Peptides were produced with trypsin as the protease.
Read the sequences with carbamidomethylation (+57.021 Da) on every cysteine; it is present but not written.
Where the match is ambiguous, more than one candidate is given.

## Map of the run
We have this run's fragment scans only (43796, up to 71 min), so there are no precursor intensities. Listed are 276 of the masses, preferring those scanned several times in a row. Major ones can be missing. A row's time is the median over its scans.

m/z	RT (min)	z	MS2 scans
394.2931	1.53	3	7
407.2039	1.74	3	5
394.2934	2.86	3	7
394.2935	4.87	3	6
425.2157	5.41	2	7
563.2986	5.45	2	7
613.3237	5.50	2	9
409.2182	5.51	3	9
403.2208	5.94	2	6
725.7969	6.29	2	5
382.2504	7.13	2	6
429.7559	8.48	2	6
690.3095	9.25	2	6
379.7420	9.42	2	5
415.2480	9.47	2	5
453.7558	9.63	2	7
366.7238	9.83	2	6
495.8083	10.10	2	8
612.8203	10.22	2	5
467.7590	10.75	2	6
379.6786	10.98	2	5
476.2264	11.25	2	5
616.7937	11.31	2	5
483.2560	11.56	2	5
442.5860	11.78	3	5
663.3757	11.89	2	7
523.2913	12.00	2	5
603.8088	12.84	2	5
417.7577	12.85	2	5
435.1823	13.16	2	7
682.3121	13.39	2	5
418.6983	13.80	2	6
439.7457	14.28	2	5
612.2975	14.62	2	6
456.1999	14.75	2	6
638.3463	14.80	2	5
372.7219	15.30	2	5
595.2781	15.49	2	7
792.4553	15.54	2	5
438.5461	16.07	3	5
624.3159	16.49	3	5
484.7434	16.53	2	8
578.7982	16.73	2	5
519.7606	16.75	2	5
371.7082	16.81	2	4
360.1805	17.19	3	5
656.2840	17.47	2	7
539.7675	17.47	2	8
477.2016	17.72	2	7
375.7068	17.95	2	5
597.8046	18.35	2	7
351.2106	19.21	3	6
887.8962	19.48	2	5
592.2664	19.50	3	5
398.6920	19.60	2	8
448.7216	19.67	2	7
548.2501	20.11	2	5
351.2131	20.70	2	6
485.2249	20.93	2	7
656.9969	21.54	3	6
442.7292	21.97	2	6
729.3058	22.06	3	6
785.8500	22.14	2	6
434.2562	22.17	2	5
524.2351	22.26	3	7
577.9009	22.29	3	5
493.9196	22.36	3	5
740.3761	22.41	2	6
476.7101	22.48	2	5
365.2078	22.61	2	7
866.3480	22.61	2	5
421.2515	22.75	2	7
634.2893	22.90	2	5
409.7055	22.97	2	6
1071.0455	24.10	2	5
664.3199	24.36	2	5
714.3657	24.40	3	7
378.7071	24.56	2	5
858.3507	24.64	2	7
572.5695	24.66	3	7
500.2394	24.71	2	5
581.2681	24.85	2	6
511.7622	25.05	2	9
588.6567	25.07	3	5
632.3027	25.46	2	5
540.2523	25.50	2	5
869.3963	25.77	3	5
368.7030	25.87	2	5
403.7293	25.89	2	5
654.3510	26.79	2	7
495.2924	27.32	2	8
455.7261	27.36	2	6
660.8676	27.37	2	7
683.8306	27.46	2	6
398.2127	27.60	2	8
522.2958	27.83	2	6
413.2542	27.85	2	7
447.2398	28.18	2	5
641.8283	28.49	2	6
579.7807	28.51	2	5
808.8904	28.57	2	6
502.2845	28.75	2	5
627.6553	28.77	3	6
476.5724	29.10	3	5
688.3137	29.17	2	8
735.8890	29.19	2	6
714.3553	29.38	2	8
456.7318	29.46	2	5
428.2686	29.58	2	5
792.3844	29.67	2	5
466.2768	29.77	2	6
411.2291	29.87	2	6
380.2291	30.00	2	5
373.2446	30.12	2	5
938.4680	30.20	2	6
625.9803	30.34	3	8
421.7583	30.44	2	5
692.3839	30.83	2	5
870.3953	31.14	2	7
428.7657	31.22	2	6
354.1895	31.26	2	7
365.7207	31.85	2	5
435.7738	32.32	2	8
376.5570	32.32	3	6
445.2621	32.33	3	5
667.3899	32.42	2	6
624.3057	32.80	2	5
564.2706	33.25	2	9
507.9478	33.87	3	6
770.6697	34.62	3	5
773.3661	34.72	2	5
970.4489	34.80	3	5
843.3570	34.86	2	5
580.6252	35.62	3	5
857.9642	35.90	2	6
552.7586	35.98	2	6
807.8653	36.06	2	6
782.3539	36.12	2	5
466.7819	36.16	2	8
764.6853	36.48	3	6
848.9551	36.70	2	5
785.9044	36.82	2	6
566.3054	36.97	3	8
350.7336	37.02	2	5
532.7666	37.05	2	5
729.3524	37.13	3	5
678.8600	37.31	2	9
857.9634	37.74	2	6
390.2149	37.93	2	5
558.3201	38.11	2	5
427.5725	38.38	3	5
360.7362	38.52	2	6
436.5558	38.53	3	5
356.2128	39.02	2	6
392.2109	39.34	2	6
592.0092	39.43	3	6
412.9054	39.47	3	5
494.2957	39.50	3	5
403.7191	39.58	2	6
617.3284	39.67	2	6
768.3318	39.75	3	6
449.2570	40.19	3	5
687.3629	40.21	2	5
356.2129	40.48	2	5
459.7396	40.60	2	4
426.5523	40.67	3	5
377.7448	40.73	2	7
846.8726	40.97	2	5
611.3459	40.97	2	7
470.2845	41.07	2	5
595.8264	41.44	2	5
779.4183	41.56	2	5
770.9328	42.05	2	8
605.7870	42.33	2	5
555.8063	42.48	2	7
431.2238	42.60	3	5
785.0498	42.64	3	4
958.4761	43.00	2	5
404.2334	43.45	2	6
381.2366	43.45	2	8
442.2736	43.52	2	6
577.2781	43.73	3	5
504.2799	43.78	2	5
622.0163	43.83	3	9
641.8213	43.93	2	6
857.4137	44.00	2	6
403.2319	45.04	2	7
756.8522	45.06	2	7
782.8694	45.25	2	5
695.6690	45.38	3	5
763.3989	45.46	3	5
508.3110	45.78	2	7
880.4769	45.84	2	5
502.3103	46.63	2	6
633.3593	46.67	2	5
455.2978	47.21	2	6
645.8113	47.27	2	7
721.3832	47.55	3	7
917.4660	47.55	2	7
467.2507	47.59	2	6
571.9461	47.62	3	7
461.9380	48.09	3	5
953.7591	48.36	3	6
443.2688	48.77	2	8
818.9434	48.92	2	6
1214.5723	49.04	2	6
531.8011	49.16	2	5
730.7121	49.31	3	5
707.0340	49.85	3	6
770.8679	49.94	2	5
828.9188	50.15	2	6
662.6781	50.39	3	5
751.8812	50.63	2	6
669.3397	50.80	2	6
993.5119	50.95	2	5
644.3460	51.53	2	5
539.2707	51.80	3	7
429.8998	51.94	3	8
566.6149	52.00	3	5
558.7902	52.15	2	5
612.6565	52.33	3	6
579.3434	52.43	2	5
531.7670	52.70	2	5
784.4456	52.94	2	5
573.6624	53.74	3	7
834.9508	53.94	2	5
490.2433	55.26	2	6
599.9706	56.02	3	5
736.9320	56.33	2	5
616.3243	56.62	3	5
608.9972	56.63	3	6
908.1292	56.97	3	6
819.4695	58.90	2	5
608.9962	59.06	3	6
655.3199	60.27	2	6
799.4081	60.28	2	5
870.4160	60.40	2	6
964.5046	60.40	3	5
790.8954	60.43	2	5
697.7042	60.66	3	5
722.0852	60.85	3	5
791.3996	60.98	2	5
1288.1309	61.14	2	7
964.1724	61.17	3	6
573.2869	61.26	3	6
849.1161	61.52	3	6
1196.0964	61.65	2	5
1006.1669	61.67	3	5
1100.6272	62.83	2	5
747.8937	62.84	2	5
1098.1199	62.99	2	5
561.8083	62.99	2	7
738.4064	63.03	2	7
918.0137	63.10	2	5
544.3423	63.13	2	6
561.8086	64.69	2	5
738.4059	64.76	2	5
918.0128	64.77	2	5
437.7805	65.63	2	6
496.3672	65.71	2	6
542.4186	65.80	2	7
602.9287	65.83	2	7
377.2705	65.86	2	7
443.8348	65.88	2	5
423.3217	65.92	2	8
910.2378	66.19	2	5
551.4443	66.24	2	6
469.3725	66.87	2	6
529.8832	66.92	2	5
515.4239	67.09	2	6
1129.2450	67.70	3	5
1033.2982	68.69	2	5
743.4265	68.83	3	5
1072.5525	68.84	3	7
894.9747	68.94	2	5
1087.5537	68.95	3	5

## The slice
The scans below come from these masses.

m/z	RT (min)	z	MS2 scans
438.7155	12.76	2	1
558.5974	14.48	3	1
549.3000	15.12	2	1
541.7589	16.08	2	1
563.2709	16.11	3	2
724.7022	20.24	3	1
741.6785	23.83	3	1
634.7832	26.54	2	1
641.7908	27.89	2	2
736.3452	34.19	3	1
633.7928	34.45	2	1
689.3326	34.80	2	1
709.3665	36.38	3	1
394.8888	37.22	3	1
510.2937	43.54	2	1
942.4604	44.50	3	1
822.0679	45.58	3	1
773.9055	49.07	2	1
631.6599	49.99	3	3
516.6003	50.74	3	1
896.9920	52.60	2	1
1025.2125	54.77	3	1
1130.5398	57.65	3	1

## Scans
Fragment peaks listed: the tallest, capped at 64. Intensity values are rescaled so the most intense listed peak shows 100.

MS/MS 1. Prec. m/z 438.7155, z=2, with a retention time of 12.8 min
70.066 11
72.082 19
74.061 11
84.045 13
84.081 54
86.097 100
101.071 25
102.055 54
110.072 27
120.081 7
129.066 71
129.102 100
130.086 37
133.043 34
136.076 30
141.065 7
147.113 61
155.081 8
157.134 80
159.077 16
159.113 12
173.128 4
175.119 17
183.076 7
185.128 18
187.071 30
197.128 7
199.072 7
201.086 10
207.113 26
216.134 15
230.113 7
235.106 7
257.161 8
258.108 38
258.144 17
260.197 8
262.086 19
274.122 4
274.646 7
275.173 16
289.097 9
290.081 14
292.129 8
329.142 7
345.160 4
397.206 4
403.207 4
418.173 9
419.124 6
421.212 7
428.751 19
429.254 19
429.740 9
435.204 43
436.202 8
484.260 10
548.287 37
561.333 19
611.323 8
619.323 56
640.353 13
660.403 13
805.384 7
Candidates, best first: {"AGEALCQK": 0.99}
Annotated peaks:
147.11 y_1
275.17 y_2
435.20 y_3
548.29 y_4
274.65 y_4++
619.32 y_5
805.38 y_7
129.07 b_2
258.11 b_3
329.14 b_4
129.10 y_1-H2O
130.09 y_1-NH3
257.16 y_2-H2O
258.14 y_2-NH3
418.17 y_3-NH3
101.07 a_2
230.11 a_3
345.16 int(ALC)
84.05 imm E-H2O
84.08 imm K-NH3
86.10 imm L/I
102.06 imm E
133.04 imm C(cam)

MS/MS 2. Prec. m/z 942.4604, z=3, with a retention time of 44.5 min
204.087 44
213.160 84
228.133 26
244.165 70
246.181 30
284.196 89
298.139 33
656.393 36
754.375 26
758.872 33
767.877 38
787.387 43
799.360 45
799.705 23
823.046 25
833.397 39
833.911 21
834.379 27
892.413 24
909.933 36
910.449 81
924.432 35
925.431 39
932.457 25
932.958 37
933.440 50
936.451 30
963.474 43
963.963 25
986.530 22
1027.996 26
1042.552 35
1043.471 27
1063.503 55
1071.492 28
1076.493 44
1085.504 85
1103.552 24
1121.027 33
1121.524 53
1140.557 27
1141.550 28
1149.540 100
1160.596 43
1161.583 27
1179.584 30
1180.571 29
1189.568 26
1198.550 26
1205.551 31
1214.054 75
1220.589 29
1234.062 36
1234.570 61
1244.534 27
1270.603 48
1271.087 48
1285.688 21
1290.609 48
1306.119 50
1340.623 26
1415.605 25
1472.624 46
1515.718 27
Candidates, best first: {"AIDREVASSLHMSHMGCSSLPEALVK": 0.90}
Annotated peaks:
246.18 y_2
656.39 y_6
1160.60 y_11
1515.72 y_14
892.41 y_16++
1071.49 y_20++
1121.03 y_21++
1042.55 b_10
767.88 b_14++
833.40 b_15++
1085.50 b_20++
1198.55 b_22++
1234.06 b_23++
1290.61 b_24++
1161.58 b_11-H2O
758.87 b_14-H2O++
1076.49 b_20-H2O++
936.45 precursor-H2O+++
284.20 int(ALV)
298.14 int(PEA)
1121.52 y_21++ isotope
1234.57 b_23++ isotope

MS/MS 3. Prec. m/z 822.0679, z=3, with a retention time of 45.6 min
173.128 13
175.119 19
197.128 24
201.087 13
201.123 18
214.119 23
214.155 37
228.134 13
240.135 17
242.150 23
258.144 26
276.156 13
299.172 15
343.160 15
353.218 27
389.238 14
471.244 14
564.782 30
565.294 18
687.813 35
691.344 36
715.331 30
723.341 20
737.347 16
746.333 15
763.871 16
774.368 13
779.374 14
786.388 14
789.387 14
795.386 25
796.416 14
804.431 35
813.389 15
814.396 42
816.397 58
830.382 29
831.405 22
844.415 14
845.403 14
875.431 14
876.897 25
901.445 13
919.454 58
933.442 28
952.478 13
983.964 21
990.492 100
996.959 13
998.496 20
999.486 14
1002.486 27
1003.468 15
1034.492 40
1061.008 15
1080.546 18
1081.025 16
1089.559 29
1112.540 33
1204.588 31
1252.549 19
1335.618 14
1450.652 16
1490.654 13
Candidates, best first: {"AAAEKEDVKADMDVADICAALEK picked at isotope +1": 0.99}
Annotated peaks:
276.16 y_2
389.24 y_3
691.34 y_6
804.43 y_7
919.45 y_8
990.49 y_9
1089.56 y_10
1204.59 y_11
1335.62 y_12
1450.65 y_13
996.96 y_18++
1061.01 y_19++
774.37 y_21+++
214.12 b_3
343.16 b_4
715.33 b_7
814.40 b_8
564.78 b_11++
687.81 b_13++
737.35 b_14++
830.38 b_16++
258.14 y_2-H2O
901.45 y_8-H2O
816.40 y_15-H2O++
763.87 b_15-H2O++
201.09 int(AE)

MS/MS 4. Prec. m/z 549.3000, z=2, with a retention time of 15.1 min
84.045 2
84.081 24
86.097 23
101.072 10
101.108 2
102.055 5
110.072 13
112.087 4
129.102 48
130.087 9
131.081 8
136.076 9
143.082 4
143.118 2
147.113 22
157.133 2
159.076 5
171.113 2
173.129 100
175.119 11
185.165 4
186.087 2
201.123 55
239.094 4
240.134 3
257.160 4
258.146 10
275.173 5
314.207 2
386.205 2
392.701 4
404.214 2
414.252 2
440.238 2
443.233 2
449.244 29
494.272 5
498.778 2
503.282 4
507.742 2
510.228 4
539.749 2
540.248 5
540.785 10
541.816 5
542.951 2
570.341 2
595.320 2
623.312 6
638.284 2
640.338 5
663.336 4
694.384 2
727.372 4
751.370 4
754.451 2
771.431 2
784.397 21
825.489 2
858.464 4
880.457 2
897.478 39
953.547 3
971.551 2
Candidates, best first: {"TVLGSHVEQK": 0.99}
Annotated peaks:
147.11 y_1
275.17 y_2
404.21 y_3
503.28 y_4
640.34 y_5
727.37 y_6
784.40 y_7
392.70 y_7++
897.48 y_8
449.24 y_8++
498.78 y_9++
201.12 b_2
314.21 b_3
595.32 b_6
694.38 b_7
129.10 y_1-H2O
130.09 y_1-NH3
257.16 y_2-H2O
258.15 y_2-NH3
386.21 y_3-H2O
623.31 y_5-NH3
880.46 y_8-NH3
440.24 y_8-H2O++
173.13 a_2
540.79 precursor-NH3++
143.12 int(LG-CO)
171.11 int(LG)
84.05 imm E-H2O
84.08 imm K-NH3
86.10 imm L/I
101.07 imm Q
101.11 imm K
102.06 imm E
110.07 imm H

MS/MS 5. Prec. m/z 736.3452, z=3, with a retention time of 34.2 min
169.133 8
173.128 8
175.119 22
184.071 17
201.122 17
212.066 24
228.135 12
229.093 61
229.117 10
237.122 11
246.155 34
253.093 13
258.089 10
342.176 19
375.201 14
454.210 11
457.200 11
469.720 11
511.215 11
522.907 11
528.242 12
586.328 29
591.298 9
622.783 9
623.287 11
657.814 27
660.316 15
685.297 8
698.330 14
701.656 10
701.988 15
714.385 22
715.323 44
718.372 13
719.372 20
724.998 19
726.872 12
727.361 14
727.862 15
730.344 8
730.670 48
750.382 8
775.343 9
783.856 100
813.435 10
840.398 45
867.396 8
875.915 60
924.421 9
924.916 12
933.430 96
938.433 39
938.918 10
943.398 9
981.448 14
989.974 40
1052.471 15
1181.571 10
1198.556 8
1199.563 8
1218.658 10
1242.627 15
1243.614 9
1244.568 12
Candidates, best first: {"NNLDAIHDTVHEMARDEAR": 0.99}
Annotated peaks:
175.12 y_1
246.16 y_2
375.20 y_3
657.81 y_11++
715.32 y_12++
783.86 y_13++
840.40 y_14++
875.92 y_15++
933.43 y_16++
989.97 y_17++
660.32 y_17+++
698.33 y_18+++
229.09 b_2
342.18 b_3
457.20 b_4
528.24 b_5
981.45 b_17++
775.34 y_13-NH3++
867.40 y_15-NH3++
924.42 y_16-H2O++
924.92 y_16-NH3++
212.07 b_2-NH3
511.22 b_5-NH3
730.34 precursor-H2O+++
730.67 precursor-NH3+++
173.13 int(TV-CO)
201.12 int(TV)
228.14 int(NL)
229.12 int(LD)
253.09 int(HD)

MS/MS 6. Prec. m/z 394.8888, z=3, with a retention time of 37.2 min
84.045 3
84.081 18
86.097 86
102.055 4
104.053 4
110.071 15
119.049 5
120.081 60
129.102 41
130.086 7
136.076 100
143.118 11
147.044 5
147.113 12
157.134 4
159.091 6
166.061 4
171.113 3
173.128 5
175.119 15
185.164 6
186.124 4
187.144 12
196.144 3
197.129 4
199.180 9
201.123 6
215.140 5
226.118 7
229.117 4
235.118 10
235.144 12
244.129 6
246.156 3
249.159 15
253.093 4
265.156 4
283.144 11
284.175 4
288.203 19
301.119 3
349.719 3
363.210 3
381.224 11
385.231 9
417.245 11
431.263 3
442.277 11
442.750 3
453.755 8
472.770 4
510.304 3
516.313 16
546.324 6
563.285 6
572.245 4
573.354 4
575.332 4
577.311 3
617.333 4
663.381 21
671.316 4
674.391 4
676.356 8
Candidates, best first: {"YIDKFVELR": 0.99}
Annotated peaks:
175.12 y_1
288.20 y_2
417.25 y_3
516.31 y_4
663.38 y_5
453.76 y_7++
249.16 a_2
201.12 int(ID-CO)
229.12 int(ID)
244.13 int(DK)
84.05 imm E-H2O
84.08 imm K-NH3
86.10 imm L/I
102.06 imm E
120.08 imm F
136.08 imm Y

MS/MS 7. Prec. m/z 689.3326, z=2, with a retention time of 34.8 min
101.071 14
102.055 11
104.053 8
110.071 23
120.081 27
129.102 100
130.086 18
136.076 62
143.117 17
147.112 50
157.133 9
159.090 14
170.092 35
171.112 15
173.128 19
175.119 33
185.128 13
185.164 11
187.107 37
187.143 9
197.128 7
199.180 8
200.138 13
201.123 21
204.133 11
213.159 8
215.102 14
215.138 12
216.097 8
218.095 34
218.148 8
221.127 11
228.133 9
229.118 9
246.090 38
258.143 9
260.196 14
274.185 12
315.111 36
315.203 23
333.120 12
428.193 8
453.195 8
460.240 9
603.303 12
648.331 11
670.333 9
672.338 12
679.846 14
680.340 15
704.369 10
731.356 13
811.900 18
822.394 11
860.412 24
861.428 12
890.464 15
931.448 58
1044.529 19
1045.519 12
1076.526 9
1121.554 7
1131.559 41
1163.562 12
Candidates, best first: {"NMSIAEQAEEVR picked at isotope +1": 0.99}
Annotated peaks:
175.12 y_1
274.19 y_2
603.30 y_5
731.36 y_6
860.41 y_7
931.45 y_8
1044.53 y_9
1131.56 y_10
246.09 b_2
333.12 b_3
315.11 b_3-H2O
428.19 b_4-H2O
218.10 a_2
101.07 imm Q
102.06 imm E
104.05 imm M

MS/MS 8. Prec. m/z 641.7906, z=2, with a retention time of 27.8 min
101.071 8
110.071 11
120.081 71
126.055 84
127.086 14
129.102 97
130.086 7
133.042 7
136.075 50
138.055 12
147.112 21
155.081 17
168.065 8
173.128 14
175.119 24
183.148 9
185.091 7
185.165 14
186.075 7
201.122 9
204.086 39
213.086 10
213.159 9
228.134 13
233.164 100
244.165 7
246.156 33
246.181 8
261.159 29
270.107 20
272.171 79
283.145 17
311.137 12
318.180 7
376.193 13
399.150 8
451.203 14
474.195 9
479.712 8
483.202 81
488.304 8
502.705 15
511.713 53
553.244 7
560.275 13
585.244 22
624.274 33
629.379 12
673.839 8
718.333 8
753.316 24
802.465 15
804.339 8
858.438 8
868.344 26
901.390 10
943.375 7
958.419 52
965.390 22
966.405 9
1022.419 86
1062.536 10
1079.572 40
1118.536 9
Candidates, best first: {"IFGPDE[+14.0157]SM[+15.9949]SNR": 0.40}
Annotated peaks:
175.12 y_1
376.19 y_3
753.32 y_6
868.34 y_7
965.39 y_8
483.20 y_8++
1022.42 y_9
511.71 y_9++
585.24 y_10++
261.16 b_2
318.18 b_3
451.20 y_8-CH4SO++
474.20 y_8-H2O++
958.42 y_9-CH4SO
479.71 y_9-CH4SO++
502.71 y_9-H2O++
553.24 y_10-CH4SO++
233.16 a_2
270.11 int(GPD)
120.08 imm F

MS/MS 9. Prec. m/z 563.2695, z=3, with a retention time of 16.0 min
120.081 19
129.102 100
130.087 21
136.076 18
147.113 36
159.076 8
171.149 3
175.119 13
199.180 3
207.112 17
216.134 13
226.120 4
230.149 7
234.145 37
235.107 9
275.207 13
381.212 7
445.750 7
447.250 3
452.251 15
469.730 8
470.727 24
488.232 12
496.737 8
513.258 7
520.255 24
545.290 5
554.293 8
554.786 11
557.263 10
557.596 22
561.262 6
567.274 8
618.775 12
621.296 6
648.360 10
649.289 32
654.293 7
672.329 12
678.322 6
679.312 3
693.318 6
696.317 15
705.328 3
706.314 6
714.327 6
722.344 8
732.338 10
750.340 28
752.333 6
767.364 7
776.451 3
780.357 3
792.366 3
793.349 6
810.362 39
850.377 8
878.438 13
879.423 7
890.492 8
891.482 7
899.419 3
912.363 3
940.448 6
Candidates, best first: no reliable match

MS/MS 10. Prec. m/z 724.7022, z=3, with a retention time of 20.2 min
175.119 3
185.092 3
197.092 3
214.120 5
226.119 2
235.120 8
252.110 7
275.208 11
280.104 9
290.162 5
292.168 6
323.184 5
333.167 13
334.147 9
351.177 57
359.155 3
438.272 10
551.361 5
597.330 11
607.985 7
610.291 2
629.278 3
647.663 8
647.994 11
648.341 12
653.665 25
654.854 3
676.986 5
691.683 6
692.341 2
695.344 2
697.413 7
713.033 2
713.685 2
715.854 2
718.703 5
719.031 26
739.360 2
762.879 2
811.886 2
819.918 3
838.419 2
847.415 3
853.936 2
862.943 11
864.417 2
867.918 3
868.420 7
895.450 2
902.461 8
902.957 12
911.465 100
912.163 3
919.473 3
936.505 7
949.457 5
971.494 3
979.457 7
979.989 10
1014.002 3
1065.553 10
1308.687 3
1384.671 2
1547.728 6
Candidates, best first: {"VNHPSISEDKEQQELYKK": 0.99}
Annotated peaks:
275.21 y_2
438.27 y_3
551.36 y_4
936.51 y_7
1065.55 y_8
597.33 y_9++
1308.69 y_10
654.85 y_10++
762.88 y_12++
862.94 y_14++
911.47 y_15++
979.99 y_16++
653.67 y_16+++
691.68 y_17+++
214.12 b_2
351.18 b_3
648.34 b_6
864.42 b_8
979.46 b_9
867.92 b_15++
949.46 b_16++
919.47 y_7-NH3
853.94 y_14-H2O++
902.46 y_15-H2O++
902.96 y_15-NH3++
971.49 y_16-NH3++
197.09 b_2-NH3
333.17 b_3-H2O
334.15 b_3-NH3
610.29 b_11-NH3++
323.18 a_3
718.70 precursor-H2O+++
719.03 precursor-NH3+++
185.09 int(PS)
235.12 int(HP)
252.11 int(NH)
292.17 int(YK)
629.28 int(PSISED)

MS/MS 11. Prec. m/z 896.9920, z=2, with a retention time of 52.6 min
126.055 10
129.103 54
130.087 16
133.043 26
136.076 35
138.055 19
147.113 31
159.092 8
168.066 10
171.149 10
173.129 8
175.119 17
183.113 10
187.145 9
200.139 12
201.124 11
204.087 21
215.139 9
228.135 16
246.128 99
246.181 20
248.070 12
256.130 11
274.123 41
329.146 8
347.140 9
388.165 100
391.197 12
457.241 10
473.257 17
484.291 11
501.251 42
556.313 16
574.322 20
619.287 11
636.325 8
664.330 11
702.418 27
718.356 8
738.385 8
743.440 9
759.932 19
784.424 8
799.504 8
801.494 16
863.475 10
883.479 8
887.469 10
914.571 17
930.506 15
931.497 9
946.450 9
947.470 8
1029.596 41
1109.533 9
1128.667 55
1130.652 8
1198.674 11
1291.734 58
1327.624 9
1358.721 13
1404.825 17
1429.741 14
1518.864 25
Candidates, best first: {"CINLYVDLVKNDVVK picked at isotope +1": 0.99}
Annotated peaks:
147.11 y_1
246.18 y_2
574.32 y_5
702.42 y_6
801.49 y_7
914.57 y_8
1029.60 y_9
1128.67 y_10
1291.73 y_11
1404.83 y_12
1518.86 y_13
759.93 y_13++
274.12 b_2
388.17 b_3
501.25 b_4
129.10 y_1-H2O
130.09 y_1-NH3
556.31 y_5-H2O
133.04 a_1
246.13 a_2
473.26 a_4
200.14 int(IN-CO)
228.14 int(IN)
329.15 int(NDV)
391.20 int(NLY)
457.24 int(VKND)
136.08 imm Y

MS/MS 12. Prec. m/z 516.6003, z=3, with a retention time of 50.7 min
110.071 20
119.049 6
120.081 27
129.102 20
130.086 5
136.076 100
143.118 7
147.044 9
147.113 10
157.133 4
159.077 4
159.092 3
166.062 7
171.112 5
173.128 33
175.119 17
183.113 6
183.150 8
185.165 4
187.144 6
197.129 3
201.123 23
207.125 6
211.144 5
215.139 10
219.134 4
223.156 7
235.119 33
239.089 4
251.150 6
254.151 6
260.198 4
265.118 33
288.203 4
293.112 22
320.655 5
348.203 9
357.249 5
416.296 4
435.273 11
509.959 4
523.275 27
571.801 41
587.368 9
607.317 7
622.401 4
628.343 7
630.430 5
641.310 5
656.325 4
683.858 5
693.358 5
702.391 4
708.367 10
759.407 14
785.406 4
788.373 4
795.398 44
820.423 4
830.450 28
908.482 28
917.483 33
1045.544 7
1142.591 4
Candidates, best first: {"YQ[+0.9840]IPHISTGDIFR": 0.98}
Annotated peaks:
175.12 y_1
435.27 y_3
607.32 y_5
708.37 y_6
795.40 y_7
908.48 y_8
1045.54 y_9
523.28 y_9++
1142.59 y_10
571.80 y_10++
628.34 y_11++
293.11 b_2
320.66 b_5++
683.86 y_12-H2O++
265.12 a_2
159.08 int(TG)
173.13 int(IS-CO)
183.11 int(IS-H2O)
183.15 int(IP-CO)
201.12 int(IS)
207.13 int(PH-CO)
211.14 int(IP)
223.16 int(HI-CO)
235.12 int(PH)
251.15 int(HI)
348.20 int(IPH)
110.07 imm H
120.08 imm F
136.08 imm Y

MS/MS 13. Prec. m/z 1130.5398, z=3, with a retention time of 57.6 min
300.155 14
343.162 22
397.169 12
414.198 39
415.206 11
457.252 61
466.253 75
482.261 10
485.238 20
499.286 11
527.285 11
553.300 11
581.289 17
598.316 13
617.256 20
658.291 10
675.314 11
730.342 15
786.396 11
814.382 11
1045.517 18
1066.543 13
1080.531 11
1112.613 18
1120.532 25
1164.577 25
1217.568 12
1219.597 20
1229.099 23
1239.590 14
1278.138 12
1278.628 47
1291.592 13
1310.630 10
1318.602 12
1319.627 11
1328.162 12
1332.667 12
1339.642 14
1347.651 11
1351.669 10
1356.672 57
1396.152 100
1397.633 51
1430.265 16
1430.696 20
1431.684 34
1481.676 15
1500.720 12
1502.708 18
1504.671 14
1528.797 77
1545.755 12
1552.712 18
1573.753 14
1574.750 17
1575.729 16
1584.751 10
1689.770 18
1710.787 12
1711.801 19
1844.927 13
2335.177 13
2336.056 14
Candidates, best first: not identified

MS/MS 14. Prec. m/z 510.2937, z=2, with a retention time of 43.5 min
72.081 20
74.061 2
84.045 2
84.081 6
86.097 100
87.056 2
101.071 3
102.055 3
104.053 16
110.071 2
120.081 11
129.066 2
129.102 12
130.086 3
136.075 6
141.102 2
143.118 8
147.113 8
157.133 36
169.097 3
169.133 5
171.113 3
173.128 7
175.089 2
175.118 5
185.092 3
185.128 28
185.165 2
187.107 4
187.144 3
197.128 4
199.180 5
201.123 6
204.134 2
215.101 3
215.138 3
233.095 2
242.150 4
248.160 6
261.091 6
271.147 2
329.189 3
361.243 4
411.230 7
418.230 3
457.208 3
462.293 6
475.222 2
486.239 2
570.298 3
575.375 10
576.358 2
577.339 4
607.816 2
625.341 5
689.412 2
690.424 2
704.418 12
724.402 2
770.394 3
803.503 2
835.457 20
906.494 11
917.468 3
Candidates, best first: {"LAMELTITK": 0.99}
Annotated peaks:
147.11 y_1
248.16 y_2
361.24 y_3
462.29 y_4
575.38 y_5
704.42 y_6
835.46 y_7
418.23 y_7++
906.49 y_8
185.13 b_2
129.10 y_1-H2O
130.09 y_1-NH3
157.13 a_2
187.14 int(LT-CO)
197.13 int(LT-H2O)
215.14 int(LT)
233.10 int(ME-CO)
261.09 int(ME)
475.22 int(MELT)
74.06 imm T
84.05 imm E-H2O
84.08 imm K-NH3
86.10 imm L/I
102.06 imm E
104.05 imm M

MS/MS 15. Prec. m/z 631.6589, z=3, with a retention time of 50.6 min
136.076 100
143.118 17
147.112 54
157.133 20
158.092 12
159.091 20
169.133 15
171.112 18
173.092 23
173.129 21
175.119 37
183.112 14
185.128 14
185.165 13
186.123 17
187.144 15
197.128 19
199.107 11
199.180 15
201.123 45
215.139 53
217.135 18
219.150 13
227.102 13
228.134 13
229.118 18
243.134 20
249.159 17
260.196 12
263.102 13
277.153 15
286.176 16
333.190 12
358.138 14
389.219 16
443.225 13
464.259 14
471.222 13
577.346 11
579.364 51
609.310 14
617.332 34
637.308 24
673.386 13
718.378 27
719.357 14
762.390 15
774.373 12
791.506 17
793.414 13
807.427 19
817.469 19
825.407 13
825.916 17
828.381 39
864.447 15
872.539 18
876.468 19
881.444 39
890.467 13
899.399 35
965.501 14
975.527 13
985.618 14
Candidates, best first: {"RQPTDTEVTALEFAWK picked at isotope +1": 0.60}
Annotated peaks:
147.11 y_1
333.19 y_2
793.41 y_6
864.45 y_7
965.50 y_8
828.38 b_7
159.09 imm W

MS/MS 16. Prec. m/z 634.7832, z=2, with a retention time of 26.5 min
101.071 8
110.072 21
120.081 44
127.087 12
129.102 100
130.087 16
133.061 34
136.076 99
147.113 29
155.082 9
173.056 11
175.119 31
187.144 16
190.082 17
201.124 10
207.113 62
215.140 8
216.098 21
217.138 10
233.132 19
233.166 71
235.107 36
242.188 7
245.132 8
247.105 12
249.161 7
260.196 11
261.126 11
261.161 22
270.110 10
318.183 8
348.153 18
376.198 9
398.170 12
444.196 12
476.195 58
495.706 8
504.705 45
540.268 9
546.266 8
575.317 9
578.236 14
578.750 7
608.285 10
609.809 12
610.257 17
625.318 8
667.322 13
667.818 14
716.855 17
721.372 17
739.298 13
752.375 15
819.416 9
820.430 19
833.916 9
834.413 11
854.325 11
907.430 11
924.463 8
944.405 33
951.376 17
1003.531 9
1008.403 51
Candidates, best first: {"IFGPDESM[+15.9949]SNR": 0.99}
Annotated peaks:
175.12 y_1
376.20 y_3
610.26 y_5
739.30 y_6
854.33 y_7
951.38 y_8
476.20 y_8++
1008.40 y_9
504.71 y_9++
578.24 y_10++
261.16 b_2
318.18 b_3
444.20 y_8-CH4SO++
944.41 y_9-CH4SO
495.71 y_9-H2O++
233.17 a_2
270.11 int(GPD)
120.08 imm F

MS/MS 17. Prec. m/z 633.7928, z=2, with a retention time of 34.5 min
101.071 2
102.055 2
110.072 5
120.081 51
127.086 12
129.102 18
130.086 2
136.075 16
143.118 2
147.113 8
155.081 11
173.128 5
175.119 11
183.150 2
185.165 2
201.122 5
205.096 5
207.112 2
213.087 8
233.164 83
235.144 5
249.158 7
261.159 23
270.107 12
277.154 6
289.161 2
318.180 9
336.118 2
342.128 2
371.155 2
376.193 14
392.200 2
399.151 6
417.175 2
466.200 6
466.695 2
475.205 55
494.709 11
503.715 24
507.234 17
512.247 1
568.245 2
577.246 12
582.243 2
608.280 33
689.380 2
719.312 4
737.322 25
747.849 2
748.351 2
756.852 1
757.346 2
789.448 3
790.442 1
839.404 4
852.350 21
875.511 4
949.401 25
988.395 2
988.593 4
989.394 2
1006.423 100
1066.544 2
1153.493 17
Candidates, best first: unidentified

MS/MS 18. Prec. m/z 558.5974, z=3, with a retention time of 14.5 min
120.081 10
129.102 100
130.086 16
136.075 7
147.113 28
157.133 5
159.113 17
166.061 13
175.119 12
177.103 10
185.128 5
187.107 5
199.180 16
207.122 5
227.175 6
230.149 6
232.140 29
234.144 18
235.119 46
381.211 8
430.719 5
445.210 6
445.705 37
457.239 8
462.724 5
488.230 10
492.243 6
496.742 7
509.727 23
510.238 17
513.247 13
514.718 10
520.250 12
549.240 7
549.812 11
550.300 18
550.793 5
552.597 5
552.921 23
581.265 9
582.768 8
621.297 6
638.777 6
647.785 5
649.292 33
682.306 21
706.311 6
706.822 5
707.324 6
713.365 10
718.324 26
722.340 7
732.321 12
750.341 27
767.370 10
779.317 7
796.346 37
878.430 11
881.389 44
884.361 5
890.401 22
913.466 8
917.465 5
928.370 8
Candidates, best first: {"YRAEETKNGDEFSK": 0.99}
Annotated peaks:
147.11 y_1
234.14 y_2
381.21 y_3
682.31 y_6
796.35 y_7
462.72 y_8++
513.25 y_9++
520.25 b_4
649.29 b_5
750.34 b_6
878.43 b_7
496.74 b_8++
582.77 b_10++
129.10 y_1-H2O
130.09 y_1-NH3
492.24 y_4-H2O
779.32 y_7-NH3
430.72 b_7-H2O++
488.23 b_8-NH3++
638.78 b_11-NH3++
621.30 a_5
722.34 a_6
552.60 precursor-H2O+++
552.92 precursor-NH3+++
120.08 imm F
136.08 imm Y

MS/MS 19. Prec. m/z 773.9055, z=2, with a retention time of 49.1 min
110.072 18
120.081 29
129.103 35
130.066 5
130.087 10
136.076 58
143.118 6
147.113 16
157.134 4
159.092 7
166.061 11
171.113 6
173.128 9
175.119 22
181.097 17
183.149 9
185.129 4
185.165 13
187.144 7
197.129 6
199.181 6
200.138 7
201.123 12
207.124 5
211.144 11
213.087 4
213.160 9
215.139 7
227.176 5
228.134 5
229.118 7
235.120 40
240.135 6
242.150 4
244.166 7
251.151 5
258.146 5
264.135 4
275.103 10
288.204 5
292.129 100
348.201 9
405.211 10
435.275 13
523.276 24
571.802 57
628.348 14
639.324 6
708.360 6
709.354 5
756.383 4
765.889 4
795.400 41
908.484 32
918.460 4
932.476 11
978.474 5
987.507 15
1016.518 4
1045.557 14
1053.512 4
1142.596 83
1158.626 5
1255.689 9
Against scan 12, the neutral mass is about 0.98 Da lighter. Shared peaks include that scan's y_3, y_6, y_7, y_8, y_9++, y_10, y_10++ and y_11++. Shifted by that mass: that scan's b_2 to 292.13.
Candidates, best first: {"YQIPHISTGDIFR": 0.99}
Annotated peaks:
175.12 y_1
435.28 y_3
708.36 y_6
795.40 y_7
908.48 y_8
523.28 y_9++
1142.60 y_10
571.80 y_10++
1255.69 y_11
628.35 y_11++
292.13 b_2
405.21 b_3
639.32 b_5
275.10 b_2-NH3
264.14 a_2
173.13 int(IS-CO)
183.15 int(IP-CO)
201.12 int(IS)
207.12 int(PH-CO)
211.14 int(IP)
229.12 int(DI)
235.12 int(PH)
242.15 int(QI)
251.15 int(HI)
348.20 int(IPH)
110.07 imm H
120.08 imm F
136.08 imm Y

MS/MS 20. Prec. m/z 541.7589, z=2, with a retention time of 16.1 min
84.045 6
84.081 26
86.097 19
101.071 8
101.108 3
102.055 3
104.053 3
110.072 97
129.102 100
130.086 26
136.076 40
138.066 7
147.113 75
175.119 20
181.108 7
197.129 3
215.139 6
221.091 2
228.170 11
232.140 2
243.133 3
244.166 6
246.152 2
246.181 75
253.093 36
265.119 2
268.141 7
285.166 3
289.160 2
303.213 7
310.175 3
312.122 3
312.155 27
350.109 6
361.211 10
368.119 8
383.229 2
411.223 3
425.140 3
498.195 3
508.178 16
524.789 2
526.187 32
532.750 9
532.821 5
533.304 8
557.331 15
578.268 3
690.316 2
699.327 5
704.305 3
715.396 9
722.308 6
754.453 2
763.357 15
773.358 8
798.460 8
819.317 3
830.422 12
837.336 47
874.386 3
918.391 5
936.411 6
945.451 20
Candidates, best first: {"HDDGTPVDVK": 0.99}
Annotated peaks:
147.11 y_1
246.18 y_2
361.21 y_3
557.33 y_5
715.40 y_7
830.42 y_8
945.45 y_9
253.09 b_2
368.12 b_3
425.14 b_4
526.19 b_5
312.12 b_6++
722.31 b_7
837.34 b_8
936.41 b_9
129.10 y_1-H2O
130.09 y_1-NH3
228.17 y_2-H2O
350.11 b_3-H2O
508.18 b_5-H2O
704.31 b_7-H2O
819.32 b_8-H2O
918.39 b_9-H2O
498.20 a_5
532.75 precursor-H2O++
197.13 int(PV)
312.16 int(PVD)
411.22 int(PVDV)
84.08 imm K-NH3
101.11 imm K
110.07 imm H

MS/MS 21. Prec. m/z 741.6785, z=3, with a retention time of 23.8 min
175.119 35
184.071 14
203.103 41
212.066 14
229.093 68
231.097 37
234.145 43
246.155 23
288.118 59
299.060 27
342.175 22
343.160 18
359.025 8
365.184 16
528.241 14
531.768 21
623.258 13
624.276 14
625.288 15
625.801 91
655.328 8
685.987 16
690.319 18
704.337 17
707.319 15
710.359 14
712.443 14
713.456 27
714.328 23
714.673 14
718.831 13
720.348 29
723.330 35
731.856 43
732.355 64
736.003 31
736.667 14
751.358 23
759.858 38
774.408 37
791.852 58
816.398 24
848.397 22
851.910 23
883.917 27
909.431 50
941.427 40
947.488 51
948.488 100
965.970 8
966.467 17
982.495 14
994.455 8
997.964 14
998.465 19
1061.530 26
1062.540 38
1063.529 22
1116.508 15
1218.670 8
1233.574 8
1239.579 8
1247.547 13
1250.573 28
Compared with scan 5, this peptide measures about 16.00 Da heavier. Shared peaks include that scan's b_2, b_3, b_5, y_1 and y_2. Moved by the same mass, divided by the ion's charge: scan 5's y_12++ to 723.33, y_13++ to 791.85, y_14++ to 848.40, y_15++ to 883.92, y_16++ to 941.43.
Candidates, best first: {"NNLDAIHDTVHEM[+15.9949]ARDEAR": 0.99}
Annotated peaks:
175.12 y_1
246.16 y_2
723.33 y_12++
791.85 y_13++
848.40 y_14++
883.92 y_15++
941.43 y_16++
997.96 y_17++
229.09 b_2
342.18 b_3
528.24 b_5
994.46 b_9
714.33 y_12-H2O++
759.86 y_13-CH4SO++
816.40 y_14-CH4SO++
851.91 y_15-CH4SO++
909.43 y_16-CH4SO++
965.97 y_17-CH4SO++
212.07 b_2-NH3
966.47 a_9
720.35 precursor-CH4SO+++
736.00 precursor-NH3+++
343.16 int(NLD)
998.47 y_17++ isotope

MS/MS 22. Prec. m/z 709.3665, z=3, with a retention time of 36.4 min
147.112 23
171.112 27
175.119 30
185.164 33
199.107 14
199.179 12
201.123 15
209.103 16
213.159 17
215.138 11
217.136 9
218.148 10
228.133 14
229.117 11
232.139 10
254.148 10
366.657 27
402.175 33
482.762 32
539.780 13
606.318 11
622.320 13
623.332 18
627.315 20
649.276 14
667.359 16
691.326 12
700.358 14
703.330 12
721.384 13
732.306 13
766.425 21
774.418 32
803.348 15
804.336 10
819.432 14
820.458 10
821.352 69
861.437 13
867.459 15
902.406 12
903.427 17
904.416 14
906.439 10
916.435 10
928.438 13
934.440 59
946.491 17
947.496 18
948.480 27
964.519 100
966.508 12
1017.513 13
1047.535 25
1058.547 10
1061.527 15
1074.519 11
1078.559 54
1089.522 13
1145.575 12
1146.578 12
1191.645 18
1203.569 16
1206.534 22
Candidates, best first: {"HAYNYTAIINPTVNSYKR picked at isotope +1": 0.99}
Annotated peaks:
175.12 y_1
667.36 y_5
766.43 y_6
867.46 y_7
964.52 y_8
482.76 y_8++
1078.56 y_9
539.78 y_9++
1191.65 y_10
820.46 y_14++
209.10 b_2
649.28 b_5
821.35 b_7
934.44 b_8
1047.54 b_9
947.50 y_8-NH3
1061.53 y_9-NH3
732.31 b_6-H2O
366.66 b_6-H2O++
803.35 b_7-H2O
804.34 b_7-NH3
402.18 b_7-H2O++
916.44 b_8-H2O
903.43 b_16-NH3++
906.44 a_8
171.11 int(PT-CO)
199.11 int(PT)
201.12 int(TV)
228.13 int(IN)

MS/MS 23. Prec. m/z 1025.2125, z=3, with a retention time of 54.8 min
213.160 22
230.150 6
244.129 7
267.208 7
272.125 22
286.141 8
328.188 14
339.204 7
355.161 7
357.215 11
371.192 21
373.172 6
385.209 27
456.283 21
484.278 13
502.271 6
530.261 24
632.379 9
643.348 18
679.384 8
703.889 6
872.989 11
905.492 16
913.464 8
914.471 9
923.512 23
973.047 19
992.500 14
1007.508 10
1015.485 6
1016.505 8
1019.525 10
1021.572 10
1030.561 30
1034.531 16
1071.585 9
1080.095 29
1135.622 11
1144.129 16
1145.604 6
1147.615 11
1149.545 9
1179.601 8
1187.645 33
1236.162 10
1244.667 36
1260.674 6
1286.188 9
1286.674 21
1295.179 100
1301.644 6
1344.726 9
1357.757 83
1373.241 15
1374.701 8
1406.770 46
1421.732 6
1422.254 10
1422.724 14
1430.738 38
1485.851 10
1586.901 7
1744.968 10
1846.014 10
Candidates, best first: {"VLDGVTNSQVDVTGTTKPLLECITSGVIR picked at isotope +1": 0.99}
Annotated peaks:
632.38 y_6
905.49 y_8
1034.53 y_9
1147.62 y_10
1357.76 y_12
679.38 y_12++
1485.85 y_13
1586.90 y_14
1744.97 y_16
872.99 y_16++
1846.01 y_17
923.51 y_17++
973.05 y_18++
1030.56 y_19++
1080.10 y_20++
1144.13 y_21++
1187.65 y_22++
1244.67 y_23++
1295.18 y_24++
1344.73 y_25++
1373.24 y_26++
1430.74 y_27++
213.16 b_2
328.19 b_3
385.21 b_4
484.28 b_5
914.47 b_9
1071.59 y_20-NH3++
1135.62 y_21-NH3++
1236.16 y_23-NH3++
1286.19 y_24-H2O++
1286.67 y_24-NH3++
1421.73 y_27-H2O++
357.22 a_4
456.28 a_5
230.15 int(TK)
244.13 int(SGV)
272.13 int(DGV)
286.14 int(LDG)
373.17 int(DGVT)

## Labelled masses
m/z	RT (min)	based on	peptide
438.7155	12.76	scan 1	AGEALCQK
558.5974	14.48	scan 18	YRAEETKNGDEFSK
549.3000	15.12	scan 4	TVLGSHVEQK
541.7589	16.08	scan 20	HDDGTPVDVK
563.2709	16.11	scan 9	no label
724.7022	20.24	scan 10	VNHPSISEDKEQQELYKK
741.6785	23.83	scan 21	NNLDAIHDTVHEM[+15.9949]ARDEAR
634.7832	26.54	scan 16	IFGPDESM[+15.9949]SNR
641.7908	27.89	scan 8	IFGPDE[+14.0157]SM[+15.9949]SNR (only a guess)
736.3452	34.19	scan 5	NNLDAIHDTVHEMARDEAR
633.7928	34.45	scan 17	no label
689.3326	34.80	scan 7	NMSIAEQAEEVR picked at isotope +1
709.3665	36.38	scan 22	HAYNYTAIINPTVNSYKR picked at isotope +1
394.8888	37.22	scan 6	YIDKFVELR
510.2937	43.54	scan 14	LAMELTITK
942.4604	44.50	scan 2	AIDREVASSLHMSHMGCSSLPEALVK
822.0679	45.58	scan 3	AAAEKEDVKADMDVADICAALEK picked at isotope +1
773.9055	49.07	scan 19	YQIPHISTGDIFR
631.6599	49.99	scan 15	RQPTDTEVTALEFAWK picked at isotope +1 (uncertain)
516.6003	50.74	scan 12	YQ[+0.9840]IPHISTGDIFR
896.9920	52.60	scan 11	CINLYVDLVKNDVVK picked at isotope +1
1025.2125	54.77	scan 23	VLDGVTNSQVDVTGTTKPLLECITSGVIR picked at isotope +1
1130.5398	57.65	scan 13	no label